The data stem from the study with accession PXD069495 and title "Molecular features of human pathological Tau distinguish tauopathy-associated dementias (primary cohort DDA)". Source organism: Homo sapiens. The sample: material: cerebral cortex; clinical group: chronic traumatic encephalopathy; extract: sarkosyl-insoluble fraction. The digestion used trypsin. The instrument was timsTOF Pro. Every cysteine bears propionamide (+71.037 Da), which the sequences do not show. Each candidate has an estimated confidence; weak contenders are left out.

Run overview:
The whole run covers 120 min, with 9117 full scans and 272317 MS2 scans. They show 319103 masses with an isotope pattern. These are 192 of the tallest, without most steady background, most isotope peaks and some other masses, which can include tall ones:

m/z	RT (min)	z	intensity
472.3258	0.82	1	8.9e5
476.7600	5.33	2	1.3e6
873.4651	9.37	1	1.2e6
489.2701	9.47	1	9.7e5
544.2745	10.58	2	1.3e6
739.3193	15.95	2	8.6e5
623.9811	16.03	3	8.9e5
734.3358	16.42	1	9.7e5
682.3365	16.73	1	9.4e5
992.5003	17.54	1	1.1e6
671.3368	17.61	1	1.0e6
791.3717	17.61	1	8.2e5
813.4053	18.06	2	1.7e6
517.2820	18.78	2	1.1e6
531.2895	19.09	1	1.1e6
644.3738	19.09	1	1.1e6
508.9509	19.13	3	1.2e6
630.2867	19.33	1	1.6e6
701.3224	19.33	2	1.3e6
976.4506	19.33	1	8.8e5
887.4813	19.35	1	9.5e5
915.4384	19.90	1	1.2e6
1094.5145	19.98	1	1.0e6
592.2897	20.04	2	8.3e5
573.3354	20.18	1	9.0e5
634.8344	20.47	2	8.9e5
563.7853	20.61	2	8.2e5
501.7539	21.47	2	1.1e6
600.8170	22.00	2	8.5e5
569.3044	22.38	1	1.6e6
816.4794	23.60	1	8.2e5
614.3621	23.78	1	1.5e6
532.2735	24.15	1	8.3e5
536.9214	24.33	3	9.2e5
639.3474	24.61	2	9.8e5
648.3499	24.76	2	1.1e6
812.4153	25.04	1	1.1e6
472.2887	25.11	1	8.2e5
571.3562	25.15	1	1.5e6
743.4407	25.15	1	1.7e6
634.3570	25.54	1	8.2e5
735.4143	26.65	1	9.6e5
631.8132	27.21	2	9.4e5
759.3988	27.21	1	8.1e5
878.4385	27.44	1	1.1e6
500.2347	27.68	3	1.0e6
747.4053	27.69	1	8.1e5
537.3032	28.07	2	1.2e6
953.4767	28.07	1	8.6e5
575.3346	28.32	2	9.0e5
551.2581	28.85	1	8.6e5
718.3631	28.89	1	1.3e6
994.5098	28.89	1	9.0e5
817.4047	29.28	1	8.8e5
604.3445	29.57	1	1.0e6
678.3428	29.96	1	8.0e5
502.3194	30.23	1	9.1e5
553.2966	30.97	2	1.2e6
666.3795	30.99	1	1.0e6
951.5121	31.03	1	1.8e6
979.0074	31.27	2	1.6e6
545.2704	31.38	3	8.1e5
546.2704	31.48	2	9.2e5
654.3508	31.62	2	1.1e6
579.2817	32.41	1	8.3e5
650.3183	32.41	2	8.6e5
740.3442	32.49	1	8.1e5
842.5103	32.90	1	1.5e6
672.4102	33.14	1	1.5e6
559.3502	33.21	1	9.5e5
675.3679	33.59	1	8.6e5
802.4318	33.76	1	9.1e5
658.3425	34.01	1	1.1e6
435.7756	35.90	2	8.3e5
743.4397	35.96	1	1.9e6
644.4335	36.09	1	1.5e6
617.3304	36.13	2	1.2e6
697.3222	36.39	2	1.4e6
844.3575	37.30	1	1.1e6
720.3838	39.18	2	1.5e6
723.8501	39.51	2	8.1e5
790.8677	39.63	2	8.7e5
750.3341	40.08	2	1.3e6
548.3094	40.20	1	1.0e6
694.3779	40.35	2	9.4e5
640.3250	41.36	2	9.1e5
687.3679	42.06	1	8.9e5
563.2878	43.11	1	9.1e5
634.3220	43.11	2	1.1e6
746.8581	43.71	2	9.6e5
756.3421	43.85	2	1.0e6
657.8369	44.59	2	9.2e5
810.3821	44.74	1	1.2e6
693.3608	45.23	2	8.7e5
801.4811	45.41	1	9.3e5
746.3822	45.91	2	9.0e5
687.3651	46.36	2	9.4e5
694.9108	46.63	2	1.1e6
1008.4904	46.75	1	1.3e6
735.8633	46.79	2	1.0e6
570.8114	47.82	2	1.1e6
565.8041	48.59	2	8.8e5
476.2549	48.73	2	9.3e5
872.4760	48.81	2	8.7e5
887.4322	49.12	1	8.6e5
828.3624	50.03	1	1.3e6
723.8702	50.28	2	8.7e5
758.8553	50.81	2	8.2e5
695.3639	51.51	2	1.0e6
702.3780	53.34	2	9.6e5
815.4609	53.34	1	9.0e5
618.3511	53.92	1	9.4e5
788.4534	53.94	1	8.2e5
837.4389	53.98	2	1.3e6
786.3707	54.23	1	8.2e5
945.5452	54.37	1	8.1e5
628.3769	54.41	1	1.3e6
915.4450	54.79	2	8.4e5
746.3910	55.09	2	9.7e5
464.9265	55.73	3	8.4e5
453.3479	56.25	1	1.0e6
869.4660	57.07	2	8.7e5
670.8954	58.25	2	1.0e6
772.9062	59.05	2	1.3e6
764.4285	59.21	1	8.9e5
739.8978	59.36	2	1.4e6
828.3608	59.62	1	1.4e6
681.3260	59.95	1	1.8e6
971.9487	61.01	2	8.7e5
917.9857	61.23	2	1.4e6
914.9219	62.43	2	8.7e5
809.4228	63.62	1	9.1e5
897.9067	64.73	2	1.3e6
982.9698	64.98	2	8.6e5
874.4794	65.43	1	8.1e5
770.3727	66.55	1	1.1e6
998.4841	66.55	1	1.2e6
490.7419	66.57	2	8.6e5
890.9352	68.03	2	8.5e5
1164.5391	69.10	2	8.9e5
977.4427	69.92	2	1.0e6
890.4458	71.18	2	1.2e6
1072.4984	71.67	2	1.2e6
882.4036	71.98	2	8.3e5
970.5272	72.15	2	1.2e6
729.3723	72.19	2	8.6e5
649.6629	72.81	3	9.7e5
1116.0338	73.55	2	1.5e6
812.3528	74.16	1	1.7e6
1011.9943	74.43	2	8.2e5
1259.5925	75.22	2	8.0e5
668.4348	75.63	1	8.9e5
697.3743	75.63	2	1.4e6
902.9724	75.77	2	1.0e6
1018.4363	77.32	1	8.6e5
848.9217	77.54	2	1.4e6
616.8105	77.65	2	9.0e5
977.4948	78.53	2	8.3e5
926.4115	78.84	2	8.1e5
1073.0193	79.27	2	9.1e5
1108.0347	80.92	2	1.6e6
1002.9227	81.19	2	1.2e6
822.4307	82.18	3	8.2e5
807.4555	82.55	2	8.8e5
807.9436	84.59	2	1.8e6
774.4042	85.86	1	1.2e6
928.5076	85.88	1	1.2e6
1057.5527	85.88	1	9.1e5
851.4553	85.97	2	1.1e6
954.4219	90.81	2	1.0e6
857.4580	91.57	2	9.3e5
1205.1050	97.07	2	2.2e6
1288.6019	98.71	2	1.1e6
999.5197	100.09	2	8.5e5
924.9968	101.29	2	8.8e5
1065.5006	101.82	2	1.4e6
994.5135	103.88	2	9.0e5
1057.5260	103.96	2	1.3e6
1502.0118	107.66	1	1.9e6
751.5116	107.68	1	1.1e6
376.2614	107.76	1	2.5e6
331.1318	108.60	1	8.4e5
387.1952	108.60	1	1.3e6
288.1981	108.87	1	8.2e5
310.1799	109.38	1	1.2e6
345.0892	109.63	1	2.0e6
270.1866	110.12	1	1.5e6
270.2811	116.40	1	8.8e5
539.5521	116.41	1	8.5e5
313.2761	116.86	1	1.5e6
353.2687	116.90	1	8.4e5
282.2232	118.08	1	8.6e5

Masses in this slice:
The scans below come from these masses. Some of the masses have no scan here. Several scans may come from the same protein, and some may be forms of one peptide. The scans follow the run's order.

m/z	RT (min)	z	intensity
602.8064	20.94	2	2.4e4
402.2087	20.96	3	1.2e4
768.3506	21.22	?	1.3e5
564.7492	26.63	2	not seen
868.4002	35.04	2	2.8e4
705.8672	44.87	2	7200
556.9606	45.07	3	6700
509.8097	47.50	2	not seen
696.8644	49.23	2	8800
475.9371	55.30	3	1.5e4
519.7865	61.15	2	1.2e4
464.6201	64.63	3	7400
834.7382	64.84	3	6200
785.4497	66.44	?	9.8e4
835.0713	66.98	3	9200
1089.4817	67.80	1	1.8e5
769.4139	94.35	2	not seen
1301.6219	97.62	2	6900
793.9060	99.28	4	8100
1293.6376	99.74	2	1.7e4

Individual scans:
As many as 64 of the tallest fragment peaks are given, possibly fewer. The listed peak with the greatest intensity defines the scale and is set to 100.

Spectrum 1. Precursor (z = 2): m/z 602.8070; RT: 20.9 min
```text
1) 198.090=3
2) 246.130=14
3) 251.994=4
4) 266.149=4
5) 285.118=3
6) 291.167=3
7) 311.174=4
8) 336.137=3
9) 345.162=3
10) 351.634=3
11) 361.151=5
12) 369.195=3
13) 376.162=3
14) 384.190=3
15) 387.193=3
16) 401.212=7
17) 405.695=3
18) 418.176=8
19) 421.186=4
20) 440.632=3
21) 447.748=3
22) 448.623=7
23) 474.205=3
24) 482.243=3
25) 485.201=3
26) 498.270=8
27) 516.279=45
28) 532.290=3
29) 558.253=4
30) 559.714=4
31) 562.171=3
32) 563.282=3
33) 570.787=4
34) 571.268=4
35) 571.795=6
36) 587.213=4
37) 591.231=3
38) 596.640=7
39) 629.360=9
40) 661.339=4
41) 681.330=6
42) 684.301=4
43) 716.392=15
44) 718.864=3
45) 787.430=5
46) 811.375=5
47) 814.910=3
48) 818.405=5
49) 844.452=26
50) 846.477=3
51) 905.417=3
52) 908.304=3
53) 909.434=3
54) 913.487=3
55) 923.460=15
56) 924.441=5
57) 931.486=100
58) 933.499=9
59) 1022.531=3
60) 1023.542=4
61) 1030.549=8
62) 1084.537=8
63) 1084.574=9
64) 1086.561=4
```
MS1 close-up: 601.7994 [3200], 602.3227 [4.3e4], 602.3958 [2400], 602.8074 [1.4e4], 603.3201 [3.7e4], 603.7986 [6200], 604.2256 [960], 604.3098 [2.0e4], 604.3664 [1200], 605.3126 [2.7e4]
Proposed sequence: CVSGASLPQGSK
Probability: 0.99
Also possible: none
From: Isoform 2 of MAP/microtubule affinity-regulating kinase 4 (MARK4, Q96L34-2)
Fragment ions: 931.486 y10, 516.279 y5, 844.452 y9, 716.392 y7, 246.130 a2, 629.360 y6, 498.270 y5-H2O, 418.176 b4, 1030.549 y11, 401.212 y4-H2O, 361.151 b3, 787.430 y8, 291.167 y3

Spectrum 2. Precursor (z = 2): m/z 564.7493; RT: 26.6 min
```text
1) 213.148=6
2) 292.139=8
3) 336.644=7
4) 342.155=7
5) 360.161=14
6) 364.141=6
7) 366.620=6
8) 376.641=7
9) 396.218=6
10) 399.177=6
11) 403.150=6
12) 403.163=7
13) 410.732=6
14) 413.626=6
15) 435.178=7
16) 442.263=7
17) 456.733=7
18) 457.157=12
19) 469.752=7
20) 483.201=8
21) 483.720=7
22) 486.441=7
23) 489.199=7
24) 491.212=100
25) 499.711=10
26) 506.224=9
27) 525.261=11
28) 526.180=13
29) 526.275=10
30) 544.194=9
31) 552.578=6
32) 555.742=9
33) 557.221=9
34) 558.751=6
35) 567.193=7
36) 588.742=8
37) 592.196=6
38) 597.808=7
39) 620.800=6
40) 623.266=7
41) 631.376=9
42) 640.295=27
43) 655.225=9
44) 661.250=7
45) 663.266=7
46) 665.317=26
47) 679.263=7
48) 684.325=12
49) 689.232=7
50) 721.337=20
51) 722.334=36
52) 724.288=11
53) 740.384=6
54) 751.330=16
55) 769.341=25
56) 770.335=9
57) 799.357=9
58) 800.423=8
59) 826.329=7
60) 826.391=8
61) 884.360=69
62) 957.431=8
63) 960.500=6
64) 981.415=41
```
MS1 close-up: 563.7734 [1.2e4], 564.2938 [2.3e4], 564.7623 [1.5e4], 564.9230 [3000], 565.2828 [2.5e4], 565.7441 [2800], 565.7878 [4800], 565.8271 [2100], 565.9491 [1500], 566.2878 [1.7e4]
Proposed sequence: FPDEDSYQK
Probability: 0.99
Also possible: none
From: Phosphofurin acidic cluster sorting protein 1 (PACS1, Q6VY07)
Fragment ions: 491.212 y8++, 884.360 y7, 981.415 y8, 640.295 y5, 769.341 y6, 751.330 y6-H2O, 360.161 b3, 457.157 internal-PDED, 525.261 y4, 555.742 parent-H2O++, 489.199 b4, 623.266 y5-NH3

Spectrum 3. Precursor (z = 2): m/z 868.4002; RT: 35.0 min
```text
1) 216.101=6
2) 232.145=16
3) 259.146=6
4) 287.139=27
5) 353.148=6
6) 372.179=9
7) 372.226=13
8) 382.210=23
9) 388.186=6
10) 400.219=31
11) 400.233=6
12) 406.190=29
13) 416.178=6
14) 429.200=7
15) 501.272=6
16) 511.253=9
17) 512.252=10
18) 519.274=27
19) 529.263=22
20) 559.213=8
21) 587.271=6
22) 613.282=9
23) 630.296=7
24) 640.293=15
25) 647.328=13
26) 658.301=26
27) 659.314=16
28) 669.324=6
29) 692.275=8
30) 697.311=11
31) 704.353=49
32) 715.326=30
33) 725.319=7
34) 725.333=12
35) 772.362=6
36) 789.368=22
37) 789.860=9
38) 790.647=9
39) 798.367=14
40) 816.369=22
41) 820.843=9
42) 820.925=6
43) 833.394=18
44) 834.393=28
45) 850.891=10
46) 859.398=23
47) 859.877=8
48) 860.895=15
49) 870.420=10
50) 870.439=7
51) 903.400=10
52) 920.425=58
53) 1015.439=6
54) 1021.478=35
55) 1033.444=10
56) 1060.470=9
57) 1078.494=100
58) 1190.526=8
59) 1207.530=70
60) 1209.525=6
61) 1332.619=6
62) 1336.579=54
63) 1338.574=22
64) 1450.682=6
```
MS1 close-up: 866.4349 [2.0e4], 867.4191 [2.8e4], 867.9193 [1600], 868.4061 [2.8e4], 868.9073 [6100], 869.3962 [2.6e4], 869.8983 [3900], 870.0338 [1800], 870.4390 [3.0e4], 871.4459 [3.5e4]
Proposed sequence: SAGALEEGTSEGQLCGR
Probability: 0.99
Also possible: none
From: Armadillo repeat-containing protein 10 (ARMC10, Q8N2F6)
Fragment ions: 1078.494 y10, 1207.530 y11, 920.425 y8, 1336.579 y12, 704.353 y6, 1021.478 y9, 400.219 b5, 715.326 b8, 406.190 y3, 519.274 y4, 287.139 b4, 658.301 b7, 859.398 parent-H2O++, 382.210 b5-H2O, 529.263 b6, 789.368 y15++, 816.369 b9, 833.394 y7, 232.145 y2, 640.293 b7-H2O, 798.367 b9-H2O, 372.226 a5, 647.328 y5, 725.333 y13++, 697.311 b8-H2O, 903.400 b10, 511.253 b6-H2O, 372.179 internal-LEE, 1060.470 y10-H2O, 1190.526 y11-NH3, 859.877 parent-NH3++, 630.296 y5-NH3, 429.200 internal-LEEG, 216.101 b3

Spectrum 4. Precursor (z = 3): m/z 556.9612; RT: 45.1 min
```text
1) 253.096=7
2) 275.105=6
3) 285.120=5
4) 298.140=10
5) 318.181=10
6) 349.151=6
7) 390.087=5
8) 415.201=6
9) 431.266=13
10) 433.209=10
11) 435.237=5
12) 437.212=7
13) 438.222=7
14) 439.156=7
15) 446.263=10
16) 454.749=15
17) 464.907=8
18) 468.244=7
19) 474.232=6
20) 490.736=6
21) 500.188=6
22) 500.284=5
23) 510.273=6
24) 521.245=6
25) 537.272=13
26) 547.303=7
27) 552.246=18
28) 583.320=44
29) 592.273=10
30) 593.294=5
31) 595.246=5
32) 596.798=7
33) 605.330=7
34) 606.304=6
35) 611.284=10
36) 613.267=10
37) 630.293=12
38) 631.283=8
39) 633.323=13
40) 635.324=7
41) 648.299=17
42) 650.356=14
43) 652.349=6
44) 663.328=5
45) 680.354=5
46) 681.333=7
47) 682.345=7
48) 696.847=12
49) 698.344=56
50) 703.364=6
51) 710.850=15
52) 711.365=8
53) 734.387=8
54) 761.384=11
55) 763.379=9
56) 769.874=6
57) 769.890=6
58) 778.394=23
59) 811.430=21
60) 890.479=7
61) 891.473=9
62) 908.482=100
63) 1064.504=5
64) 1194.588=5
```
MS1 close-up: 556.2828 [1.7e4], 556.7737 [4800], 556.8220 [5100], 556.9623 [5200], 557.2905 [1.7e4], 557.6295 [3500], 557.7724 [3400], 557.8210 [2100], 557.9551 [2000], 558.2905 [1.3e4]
Proposed sequence: IYSLS(-18.01)SQPIDHEGIK
Probability: 0.40
Also possible: IYSLSS(-18.01)QPIDHEGIK - 0.40; IYS(-18.01)LSSQPIDHEGIK - 0.05
The peaks do not settle the modification site.
From: Phosphofurin acidic cluster sorting protein 1 (PACS1, Q6VY07)
Fragment ions, taking the likeliest candidate: 908.482 y8, 698.344 y6, 583.320 y5, 778.394 y14++, 811.430 y7, 454.749 y8++, 633.323 b6, 696.847 y13++, 761.384 b7, 592.273 internal-PIDHE, 446.263 y4, 433.209 internal-YSLS(-18.01), 891.473 y8-NH3, 464.907 y13+++, 437.212 internal-HEGI, 605.330 a6, 439.156 internal-DHEG, 596.798 y11++, 681.333 y6-NH3, 890.479 y8-H2O, 769.874 y14-NH3++, 285.120 internal-S(-18.01)SQ

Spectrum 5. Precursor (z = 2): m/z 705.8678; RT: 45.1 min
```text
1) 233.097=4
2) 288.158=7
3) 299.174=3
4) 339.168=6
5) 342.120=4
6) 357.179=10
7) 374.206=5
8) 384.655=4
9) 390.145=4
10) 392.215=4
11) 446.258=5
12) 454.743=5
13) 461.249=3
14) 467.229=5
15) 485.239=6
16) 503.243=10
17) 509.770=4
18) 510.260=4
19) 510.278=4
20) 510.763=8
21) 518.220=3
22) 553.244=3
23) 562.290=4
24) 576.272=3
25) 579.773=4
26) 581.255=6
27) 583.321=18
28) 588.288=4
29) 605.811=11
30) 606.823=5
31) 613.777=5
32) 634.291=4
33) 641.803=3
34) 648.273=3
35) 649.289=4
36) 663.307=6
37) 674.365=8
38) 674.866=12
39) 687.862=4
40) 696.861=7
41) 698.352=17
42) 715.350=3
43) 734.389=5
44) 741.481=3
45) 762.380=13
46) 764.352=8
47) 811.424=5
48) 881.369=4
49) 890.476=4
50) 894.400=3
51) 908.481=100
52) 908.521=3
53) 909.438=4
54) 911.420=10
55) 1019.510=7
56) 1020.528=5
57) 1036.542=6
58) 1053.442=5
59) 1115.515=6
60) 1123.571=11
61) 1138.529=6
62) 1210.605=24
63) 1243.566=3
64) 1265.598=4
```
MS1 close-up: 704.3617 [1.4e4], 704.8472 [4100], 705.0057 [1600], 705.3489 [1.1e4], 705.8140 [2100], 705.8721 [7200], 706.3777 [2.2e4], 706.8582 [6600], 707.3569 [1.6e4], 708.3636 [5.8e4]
Proposed sequence: SLSSQPIDHEGIK
Probability: 0.99
Also possible: none
From: Phosphofurin acidic cluster sorting protein 1 (PACS1, Q6VY07)
Fragment ions: 908.481 y8, 1210.605 y11, 583.321 y5, 698.352 y6, 1123.571 y10, 605.811 y11++, 357.179 b4-H2O, 503.243 b5, 1019.510 y9-NH3, 288.158 b3, 696.861 parent-H2O++, 485.239 b5-H2O, 1036.542 y9, 811.424 y7, 454.743 y8++, 446.258 y4, 562.290 y10++, 510.260 y9-NH3++, 649.289 internal-PIDHEG, 509.770 y9-H2O++, 890.476 y8-H2O, 576.272 b11++

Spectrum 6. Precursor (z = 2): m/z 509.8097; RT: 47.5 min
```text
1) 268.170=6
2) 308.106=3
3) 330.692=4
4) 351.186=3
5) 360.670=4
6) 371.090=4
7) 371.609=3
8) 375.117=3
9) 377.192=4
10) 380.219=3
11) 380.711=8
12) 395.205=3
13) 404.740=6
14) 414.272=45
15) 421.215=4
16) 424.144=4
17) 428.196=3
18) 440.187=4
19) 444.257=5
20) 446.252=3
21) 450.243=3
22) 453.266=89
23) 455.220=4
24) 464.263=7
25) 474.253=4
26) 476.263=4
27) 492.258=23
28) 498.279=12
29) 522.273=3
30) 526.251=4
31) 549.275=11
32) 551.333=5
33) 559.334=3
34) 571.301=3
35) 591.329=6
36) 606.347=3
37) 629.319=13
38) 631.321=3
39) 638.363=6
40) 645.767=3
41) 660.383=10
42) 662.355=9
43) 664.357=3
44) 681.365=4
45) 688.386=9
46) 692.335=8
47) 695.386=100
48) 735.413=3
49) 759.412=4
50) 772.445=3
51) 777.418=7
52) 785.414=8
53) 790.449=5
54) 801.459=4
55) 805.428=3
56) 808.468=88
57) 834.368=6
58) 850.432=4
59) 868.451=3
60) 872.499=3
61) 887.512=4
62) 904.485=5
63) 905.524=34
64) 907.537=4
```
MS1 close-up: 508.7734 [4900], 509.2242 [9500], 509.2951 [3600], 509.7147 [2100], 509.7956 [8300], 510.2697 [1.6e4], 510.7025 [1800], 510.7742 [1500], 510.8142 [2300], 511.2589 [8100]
Proposed sequence: IPLGSHPVAK
Probability: 0.99
Also possible: none
From: Phosphofurin acidic cluster sorting protein 1 (PACS1, Q6VY07)
Fragment ions: 695.386 y7, 453.266 y9++, 808.468 y8, 414.272 y4, 905.524 y9, 492.258 internal-PLGSH, 404.740 y8++, 638.363 y6, 444.257 y9-H2O++, 551.333 y5, 801.459 b8, 887.512 y9-H2O, 872.499 b9, 395.205 internal-LGSH

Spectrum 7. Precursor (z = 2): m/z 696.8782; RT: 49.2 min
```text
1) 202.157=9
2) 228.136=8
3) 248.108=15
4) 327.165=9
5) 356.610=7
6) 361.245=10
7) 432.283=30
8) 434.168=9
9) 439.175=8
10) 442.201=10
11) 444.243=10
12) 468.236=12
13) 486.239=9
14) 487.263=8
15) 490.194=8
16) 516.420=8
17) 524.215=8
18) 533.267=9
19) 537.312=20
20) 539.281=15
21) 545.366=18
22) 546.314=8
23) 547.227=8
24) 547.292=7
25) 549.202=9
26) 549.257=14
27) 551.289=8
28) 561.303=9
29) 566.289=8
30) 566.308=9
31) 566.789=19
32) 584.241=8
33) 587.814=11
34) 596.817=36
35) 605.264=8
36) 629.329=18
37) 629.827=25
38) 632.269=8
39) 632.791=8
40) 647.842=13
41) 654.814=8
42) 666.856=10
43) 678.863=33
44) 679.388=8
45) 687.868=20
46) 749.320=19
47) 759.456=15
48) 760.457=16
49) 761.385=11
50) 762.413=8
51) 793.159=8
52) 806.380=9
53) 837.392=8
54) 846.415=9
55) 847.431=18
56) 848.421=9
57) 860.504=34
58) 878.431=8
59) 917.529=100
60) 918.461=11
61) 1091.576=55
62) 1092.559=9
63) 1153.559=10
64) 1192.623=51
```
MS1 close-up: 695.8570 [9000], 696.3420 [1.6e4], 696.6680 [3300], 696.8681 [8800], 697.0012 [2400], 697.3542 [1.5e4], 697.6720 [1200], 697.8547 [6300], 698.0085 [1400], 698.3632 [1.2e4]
Proposed sequence: VTTCGTDVIALTK
Probability: 0.99
Also possible: none
From: BLOC-1-related complex subunit 7 (BORCS7, Q96B45)
Fragment ions: 917.529 y9, 1091.576 y10, 1192.623 y11, 596.817 y11++, 860.504 y8, 432.283 y4, 687.868 parent-H2O++, 749.320 b7, 545.366 y5, 759.456 y7, 587.814 y11-H2O++, 361.245 y3, 434.168 internal-TTCG

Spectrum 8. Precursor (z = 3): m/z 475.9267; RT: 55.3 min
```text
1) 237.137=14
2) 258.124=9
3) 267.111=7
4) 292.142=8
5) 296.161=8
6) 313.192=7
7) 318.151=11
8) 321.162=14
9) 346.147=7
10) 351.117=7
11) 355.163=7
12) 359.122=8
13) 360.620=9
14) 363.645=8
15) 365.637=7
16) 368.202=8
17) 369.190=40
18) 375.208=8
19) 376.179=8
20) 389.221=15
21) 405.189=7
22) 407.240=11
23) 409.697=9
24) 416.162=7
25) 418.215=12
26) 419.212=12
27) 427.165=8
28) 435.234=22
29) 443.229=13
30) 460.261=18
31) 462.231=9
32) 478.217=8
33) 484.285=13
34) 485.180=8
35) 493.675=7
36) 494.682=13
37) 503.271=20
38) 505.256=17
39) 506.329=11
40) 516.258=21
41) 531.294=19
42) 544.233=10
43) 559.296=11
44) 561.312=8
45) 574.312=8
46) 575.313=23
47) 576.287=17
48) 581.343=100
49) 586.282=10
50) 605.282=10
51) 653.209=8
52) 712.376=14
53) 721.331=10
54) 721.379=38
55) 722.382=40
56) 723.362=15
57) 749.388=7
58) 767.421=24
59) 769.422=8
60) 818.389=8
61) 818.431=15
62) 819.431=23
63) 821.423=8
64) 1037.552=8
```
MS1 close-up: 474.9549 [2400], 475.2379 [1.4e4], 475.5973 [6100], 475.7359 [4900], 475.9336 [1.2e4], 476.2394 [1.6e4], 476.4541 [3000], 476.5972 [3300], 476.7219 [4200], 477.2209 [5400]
Proposed sequence: FQLAAQWPTHVK
Probability: 0.99
Also possible: none
From: Phosphofurin acidic cluster sorting protein 1 (PACS1, Q6VY07)
Fragment ions: 581.343 y5, 767.421 y6, 435.234 internal-PTHV, 531.294 b5, 460.261 b4, 389.221 b3, 484.285 y4, 443.229 b4-NH3, 258.124 b2-H2O, 1037.552 y9, 375.208 y6-H2O++

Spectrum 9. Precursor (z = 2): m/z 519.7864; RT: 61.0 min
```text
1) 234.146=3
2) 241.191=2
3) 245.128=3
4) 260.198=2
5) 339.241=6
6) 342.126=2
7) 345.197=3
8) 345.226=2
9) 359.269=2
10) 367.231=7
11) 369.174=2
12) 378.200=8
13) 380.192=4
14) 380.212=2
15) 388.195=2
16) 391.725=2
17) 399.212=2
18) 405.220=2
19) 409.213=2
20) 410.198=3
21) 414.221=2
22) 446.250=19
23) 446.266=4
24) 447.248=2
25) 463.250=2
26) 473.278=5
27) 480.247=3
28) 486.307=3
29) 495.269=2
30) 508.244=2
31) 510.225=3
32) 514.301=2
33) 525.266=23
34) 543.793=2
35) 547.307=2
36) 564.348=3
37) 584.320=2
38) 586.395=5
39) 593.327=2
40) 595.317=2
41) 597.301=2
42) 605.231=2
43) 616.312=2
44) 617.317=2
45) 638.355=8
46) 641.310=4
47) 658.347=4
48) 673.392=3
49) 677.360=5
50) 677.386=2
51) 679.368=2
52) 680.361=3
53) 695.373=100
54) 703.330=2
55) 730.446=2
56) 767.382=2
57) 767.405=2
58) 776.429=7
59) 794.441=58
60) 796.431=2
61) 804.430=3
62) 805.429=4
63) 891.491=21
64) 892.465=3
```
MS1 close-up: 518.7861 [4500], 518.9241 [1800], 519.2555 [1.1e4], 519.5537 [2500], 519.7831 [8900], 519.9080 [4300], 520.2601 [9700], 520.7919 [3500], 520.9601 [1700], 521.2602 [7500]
Proposed sequence: FPVGLFSGSK
Probability: 0.99
Also possible: none
From: Phosphofurin acidic cluster sorting protein 1 (PACS1, Q6VY07)
Fragment ions: 695.373 y7, 794.441 y8, 525.266 y5, 891.491 y9, 446.250 y9++, 378.200 y4, 638.355 y6, 367.231 internal-PVGL, 776.429 y8-H2O, 677.360 y7-H2O, 805.429 b8, 245.128 b2, 234.146 y2, 892.465 b9, 486.307 a5, 508.244 y5-NH3, 514.301 b5

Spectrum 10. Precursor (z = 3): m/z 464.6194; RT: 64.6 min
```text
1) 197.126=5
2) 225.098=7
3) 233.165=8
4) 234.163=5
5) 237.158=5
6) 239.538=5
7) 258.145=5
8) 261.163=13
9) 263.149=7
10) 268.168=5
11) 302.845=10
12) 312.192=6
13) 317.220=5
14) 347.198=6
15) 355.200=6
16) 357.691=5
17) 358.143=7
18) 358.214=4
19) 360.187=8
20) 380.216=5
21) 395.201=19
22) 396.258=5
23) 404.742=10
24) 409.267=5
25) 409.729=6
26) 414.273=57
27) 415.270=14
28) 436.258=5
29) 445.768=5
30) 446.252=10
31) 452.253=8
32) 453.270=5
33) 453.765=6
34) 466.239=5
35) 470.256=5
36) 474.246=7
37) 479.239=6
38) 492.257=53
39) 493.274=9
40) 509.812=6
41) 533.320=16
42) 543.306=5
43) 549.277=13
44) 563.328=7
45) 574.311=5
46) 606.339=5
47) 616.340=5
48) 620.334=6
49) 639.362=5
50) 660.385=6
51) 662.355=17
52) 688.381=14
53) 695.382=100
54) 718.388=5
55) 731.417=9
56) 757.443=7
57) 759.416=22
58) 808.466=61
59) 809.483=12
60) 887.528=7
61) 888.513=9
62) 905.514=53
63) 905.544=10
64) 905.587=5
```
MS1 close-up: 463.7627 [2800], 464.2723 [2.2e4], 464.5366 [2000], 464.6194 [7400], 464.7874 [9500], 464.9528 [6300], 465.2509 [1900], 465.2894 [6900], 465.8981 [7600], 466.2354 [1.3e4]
Against scan 6, the neutral mass is about 373.23 Da heavier. Recurring here: scan 6's y4, y7, y8, y8++, y9 and y9++.
Proposed sequence: FLIIPLGSHPVAK
Probability: 0.99
Also possible: none
From: Phosphofurin acidic cluster sorting protein 1 (PACS1, Q6VY07)
Fragment ions: 695.382 y7, 808.466 y8, 414.273 y4, 905.514 y9, 492.257 internal-PLGSH, 261.163 b2, 404.742 y8++, 233.165 a2, 225.098 internal-SH, 355.200 internal-PLGS, 509.812 y10++, 317.220 y3, 258.145 internal-LGS, 453.270 y9++, 268.168 internal-PLG

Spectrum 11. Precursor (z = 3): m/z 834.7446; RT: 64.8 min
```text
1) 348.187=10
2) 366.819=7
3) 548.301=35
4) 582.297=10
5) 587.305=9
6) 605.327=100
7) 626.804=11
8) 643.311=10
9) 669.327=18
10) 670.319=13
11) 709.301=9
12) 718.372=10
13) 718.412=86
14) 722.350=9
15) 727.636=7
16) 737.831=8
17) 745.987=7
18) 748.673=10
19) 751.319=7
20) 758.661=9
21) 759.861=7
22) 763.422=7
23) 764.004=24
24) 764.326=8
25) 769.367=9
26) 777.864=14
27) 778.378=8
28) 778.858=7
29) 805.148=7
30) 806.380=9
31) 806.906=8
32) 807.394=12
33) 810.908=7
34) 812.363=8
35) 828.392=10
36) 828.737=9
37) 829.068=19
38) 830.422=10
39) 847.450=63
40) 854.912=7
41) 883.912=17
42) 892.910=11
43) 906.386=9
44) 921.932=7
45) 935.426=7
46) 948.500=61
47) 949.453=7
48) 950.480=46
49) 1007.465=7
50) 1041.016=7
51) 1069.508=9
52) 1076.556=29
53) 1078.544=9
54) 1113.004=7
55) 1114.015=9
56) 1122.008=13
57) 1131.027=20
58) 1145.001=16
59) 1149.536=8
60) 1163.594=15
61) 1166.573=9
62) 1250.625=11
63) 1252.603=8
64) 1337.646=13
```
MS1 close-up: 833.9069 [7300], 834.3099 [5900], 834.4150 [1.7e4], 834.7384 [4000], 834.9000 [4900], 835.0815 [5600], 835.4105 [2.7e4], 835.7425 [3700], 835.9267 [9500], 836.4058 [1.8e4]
Proposed sequence: LKPFFEGMSQSSSQTEIGSLNSK
Probability: 0.99
Also possible: none
From: Phosphofurin acidic cluster sorting protein 1 (PACS1, Q6VY07)
Fragment ions: 605.327 y6, 718.412 y7, 847.450 y8, 948.500 y9, 950.480 b8, 548.301 y5, 1076.556 y10, 1131.027 y21++, 829.068 parent-NH3+++, 669.327 y13++, 883.912 b16-H2O++, 1163.594 y11, 777.864 b14++, 1337.646 y13, 1122.008 y21-H2O++, 670.319 b12++, 626.804 b11++, 892.910 b16++, 1250.625 y12, 582.297 y11++, 348.187 y3, 830.422 y8-NH3, 828.392 b15++, 1069.508 b20-NH3++, 828.737 parent-H2O+++, 709.301 internal-PFFEGM, 1252.603 b11, 949.453 b17++, 935.426 y18++

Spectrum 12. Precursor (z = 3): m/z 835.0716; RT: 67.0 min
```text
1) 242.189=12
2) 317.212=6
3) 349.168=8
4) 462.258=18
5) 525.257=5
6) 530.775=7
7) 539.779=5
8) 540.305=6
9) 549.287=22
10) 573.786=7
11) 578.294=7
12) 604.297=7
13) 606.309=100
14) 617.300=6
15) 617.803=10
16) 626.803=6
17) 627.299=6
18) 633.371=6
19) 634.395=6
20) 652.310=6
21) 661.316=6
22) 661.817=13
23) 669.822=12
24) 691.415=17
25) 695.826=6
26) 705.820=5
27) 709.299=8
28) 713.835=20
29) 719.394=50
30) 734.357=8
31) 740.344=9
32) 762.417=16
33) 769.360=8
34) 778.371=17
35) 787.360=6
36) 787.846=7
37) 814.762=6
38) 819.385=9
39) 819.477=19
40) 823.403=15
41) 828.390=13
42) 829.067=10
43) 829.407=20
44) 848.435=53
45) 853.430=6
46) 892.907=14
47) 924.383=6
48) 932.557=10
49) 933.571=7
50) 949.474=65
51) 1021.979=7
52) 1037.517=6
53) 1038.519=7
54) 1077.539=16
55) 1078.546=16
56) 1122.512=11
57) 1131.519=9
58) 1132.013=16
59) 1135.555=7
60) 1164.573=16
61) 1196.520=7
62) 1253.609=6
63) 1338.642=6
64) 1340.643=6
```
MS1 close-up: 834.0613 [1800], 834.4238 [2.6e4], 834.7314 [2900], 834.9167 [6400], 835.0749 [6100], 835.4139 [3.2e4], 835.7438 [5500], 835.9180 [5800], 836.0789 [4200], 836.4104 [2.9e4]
Against scan 11, the neutral mass is about 0.98 Da heavier. Shared peaks include scan 11's b11++, b15++ and b16++. Moved by the same mass: that scan's y3 to 349.168, y5 to 549.287, y6 to 606.309, y7 to 719.394, y8 to 848.435.
Proposed sequence: LKPFFEGMSQSSSQTEIGSLN(+0.98)SK
Probability: 0.95
Also possible: none
From: Phosphofurin acidic cluster sorting protein 1 (PACS1, Q6VY07)
Fragment ions: 606.309 y6, 949.474 y9, 848.435 y8, 719.394 y7, 549.287 y5, 829.407 parent-NH3+++, 713.835 b13++, 462.258 y4, 1132.013 y21++ 13C, 1078.546 y10 13C, 1077.539 y10, 762.417 b6, 1164.573 y11, 892.907 b16++, 661.817 b12-NH3++, 828.390 b15++, 242.189 b2, 669.822 y13++, 1122.512 y21-H2O++, 829.067 parent-H2O+++, 617.803 b11-H2O++, 819.385 b15-H2O++, 1131.519 y21++, 349.168 y3, 709.299 internal-PFFEGM, 769.360 b14-NH3++, 1038.519 b9 13C, 1135.555 b21++, 573.786 y11-H2O++, 1037.517 b9, 661.316 b12-H2O++, 633.371 b5, 617.300 y12-H2O++, 1338.642 y13, 627.299 b11++ 13C, 626.803 b11++

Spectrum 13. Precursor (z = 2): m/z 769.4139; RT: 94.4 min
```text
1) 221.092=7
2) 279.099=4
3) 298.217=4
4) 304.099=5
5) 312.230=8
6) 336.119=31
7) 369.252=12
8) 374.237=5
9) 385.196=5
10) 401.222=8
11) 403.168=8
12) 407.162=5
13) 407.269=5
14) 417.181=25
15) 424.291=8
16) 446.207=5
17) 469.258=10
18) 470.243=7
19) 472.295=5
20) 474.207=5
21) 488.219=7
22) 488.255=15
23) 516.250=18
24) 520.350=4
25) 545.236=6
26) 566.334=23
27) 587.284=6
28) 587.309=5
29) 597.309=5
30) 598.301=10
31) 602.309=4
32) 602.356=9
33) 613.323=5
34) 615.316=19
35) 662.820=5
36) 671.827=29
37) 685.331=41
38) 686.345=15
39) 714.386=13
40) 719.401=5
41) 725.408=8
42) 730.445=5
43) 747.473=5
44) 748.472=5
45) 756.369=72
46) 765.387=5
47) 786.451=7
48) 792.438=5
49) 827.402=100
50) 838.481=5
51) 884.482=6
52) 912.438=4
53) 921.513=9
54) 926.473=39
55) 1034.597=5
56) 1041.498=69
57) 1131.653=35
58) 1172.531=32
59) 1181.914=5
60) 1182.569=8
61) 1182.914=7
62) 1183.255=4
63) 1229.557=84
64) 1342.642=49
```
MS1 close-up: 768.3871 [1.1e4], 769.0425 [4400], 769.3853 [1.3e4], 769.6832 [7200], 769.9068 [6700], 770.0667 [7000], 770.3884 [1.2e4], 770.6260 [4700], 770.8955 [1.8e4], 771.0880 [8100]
Proposed sequence: GYDAPLCNLLLFK
Probability: 0.90
Also possible: none
From: Long-chain-fatty-acid--CoA ligase 4 (ACSL4, O60488)
Fragment ions: 1131.653 y9, 336.119 b3, 566.334 y9++, 921.513 y7, 221.092 b2, 1034.597 y8, 407.162 b4, 730.445 y6-NH3, 747.473 y6, 374.237 y6++, 407.269 y3, 520.350 y4

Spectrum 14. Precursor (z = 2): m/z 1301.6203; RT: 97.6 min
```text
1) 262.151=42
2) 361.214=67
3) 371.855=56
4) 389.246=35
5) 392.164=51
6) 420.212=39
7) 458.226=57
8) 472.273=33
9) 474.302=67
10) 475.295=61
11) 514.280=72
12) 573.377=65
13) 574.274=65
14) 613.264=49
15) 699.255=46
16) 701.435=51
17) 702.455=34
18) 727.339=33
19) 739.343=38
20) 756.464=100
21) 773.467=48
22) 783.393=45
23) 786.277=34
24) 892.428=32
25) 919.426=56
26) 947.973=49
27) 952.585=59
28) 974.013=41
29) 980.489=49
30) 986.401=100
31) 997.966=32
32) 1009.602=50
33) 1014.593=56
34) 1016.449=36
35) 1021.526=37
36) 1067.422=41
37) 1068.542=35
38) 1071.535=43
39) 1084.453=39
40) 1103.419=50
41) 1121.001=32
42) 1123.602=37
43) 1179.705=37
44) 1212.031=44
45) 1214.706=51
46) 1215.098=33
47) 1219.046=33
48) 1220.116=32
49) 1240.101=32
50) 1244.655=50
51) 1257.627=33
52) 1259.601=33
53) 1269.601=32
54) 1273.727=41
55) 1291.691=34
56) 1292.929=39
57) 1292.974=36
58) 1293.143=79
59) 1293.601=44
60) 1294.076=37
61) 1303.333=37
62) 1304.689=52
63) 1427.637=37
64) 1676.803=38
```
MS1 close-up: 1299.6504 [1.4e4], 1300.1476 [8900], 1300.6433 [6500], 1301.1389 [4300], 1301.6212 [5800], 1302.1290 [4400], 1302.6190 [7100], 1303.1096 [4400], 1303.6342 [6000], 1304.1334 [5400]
Proposed sequence: CYVDM(+15.99)STVDADTVTELAQVIVSR
Probability: 0.90
Also possible: none
From: Cytokine-like nuclear factor N-PAC (GLYR1, Q49A26)
Fragment ions: 986.401 b8, 361.214 y3, 474.302 y4, 573.377 y5, 1014.593 y9, 701.435 y6, 1214.706 y11, 699.255 b5, 262.151 y2, 786.277 b6

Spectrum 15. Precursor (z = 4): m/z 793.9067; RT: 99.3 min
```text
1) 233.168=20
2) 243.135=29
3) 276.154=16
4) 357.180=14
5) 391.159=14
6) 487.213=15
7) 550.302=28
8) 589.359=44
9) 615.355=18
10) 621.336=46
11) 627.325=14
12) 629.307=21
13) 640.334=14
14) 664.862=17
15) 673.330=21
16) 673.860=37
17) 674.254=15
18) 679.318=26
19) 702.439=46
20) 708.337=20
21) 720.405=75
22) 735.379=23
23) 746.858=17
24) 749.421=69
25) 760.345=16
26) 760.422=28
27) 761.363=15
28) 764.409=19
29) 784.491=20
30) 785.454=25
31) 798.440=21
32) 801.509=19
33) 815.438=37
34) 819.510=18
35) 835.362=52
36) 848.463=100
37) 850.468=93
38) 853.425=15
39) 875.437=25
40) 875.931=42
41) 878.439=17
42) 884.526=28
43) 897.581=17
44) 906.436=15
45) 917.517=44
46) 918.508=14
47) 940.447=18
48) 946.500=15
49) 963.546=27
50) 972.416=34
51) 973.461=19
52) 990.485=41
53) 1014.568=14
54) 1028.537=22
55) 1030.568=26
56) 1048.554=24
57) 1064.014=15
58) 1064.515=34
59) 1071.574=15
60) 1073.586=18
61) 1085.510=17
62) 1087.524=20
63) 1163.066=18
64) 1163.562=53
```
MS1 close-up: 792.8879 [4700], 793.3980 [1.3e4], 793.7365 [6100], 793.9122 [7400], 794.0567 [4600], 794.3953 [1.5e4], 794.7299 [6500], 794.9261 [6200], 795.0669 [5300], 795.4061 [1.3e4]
Proposed sequence: IEGHLAVQPTFTEGSLFFLLHGEECAQK
Probability: 0.90
Also possible: none
From: Armadillo repeat-containing protein 10 (ARMC10, Q8N2F6)
Fragment ions: 848.463 b8, 720.405 b7, 835.362 y7, 621.336 b6, 875.931 y15++ 13C, 990.485 y17++, 972.416 y8, 1064.515 y18++ 13C, 243.135 b2, 550.302 b5, 875.437 y15++, 1028.537 b10-H2O, 673.330 y11++, 1163.066 y20++, 1085.510 y9, 746.858 y12++, 1064.014 y18++
Further peaks fit a co-eluting peptide: EFNGQHFILEEAITGDFALVK, 3+, precursor 793.41. Ions: 391.159 b3, 749.421 y7, 850.468 y8, 963.546 y9

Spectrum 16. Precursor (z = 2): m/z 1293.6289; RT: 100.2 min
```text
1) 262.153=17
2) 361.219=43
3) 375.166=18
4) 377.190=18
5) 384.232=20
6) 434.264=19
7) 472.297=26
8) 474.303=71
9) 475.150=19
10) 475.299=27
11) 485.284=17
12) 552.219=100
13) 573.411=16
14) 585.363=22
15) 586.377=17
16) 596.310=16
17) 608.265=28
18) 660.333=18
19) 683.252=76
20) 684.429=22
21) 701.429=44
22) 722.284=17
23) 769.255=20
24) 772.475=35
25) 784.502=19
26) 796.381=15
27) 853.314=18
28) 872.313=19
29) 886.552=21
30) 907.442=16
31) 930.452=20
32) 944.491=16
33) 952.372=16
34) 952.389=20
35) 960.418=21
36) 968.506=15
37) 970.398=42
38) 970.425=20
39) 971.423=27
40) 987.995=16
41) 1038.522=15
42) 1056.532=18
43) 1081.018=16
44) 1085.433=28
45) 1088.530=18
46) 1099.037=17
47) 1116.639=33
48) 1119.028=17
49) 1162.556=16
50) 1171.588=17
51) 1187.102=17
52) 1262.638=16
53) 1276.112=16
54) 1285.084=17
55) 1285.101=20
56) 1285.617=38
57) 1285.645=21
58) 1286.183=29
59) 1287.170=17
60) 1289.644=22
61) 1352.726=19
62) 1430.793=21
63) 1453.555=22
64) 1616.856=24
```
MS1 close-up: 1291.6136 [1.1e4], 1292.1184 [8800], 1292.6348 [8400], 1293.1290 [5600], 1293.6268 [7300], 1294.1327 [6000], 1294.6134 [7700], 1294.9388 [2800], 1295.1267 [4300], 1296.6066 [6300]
Compared with scan 14, this peptide measures about 15.98 Da lighter. The peaks in common include scan 14's y2, y3, y4 and y6. Moved by the same mass: scan 14's b8 to 970.398.
Proposed sequence: CYVDMSTVDADTVTELAQVIVSR
Probability: 0.90
Also possible: none
From: Cytokine-like nuclear factor N-PAC (GLYR1, Q49A26)
Fragment ions: 552.219 b4, 683.252 b5, 474.303 y4, 701.429 y6, 361.219 y3, 970.398 b8, 772.475 y7, 1085.433 b9, 1616.856 y15, 1430.793 y13, 952.389 b8-H2O, 1285.101 parent-NH3++, 853.314 b7-H2O, 262.153 y2

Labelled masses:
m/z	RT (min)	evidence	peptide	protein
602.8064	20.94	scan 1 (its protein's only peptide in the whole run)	CVSGASLPQGSK	MARK4 (rests on one peptide)
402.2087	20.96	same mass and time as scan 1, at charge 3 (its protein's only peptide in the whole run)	CVSGASLPQGSK	MARK4 (rests on one peptide)
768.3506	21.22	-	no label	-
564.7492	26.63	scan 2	FPDEDSYQK	PACS1
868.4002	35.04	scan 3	SAGALEEGTSEGQLCGR	ARMC10
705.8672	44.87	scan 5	SLSSQPIDHEGIK	PACS1
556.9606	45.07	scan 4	IYSLS(-18.01)SQPIDHEGIK (site uncertain)	PACS1
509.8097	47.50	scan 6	IPLGSHPVAK	PACS1
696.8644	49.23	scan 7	VTTCGTDVIALTK	BORCS7
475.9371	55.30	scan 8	FQLAAQWPTHVK	PACS1
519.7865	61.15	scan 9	FPVGLFSGSK	PACS1
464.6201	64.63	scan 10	FLIIPLGSHPVAK	PACS1
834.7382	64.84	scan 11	LKPFFEGMSQSSSQTEIGSLNSK	PACS1
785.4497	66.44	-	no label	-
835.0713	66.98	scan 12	LKPFFEGMSQSSSQTEIGSLN(+0.98)SK	PACS1
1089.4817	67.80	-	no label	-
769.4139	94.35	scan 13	GYDAPLCNLLLFK	ACSL4
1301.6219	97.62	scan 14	CYVDM(+15.99)STVDADTVTELAQVIVSR	GLYR1
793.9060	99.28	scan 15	IEGHLAVQPTFTEGSLFFLLHGEECAQK	ARMC10
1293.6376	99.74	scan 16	CYVDMSTVDADTVTELAQVIVSR	GLYR1

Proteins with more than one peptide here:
- Scans 2, 4, 5, 6, 8, 9, 10, 11 and 12: 8 peptides of Phosphofurin acidic cluster sorting protein 1 (PACS1, Q6VY07). These scans cover residues 250-264, 399-421, 659-671, 736-744, 939-950 and 952-961 of its 963 residues.
- Scans 3 and 15: 2 peptides of Armadillo repeat-containing protein 10 (ARMC10, Q8N2F6). These scans cover residues 45-61 and 293-320 of its 343 residues.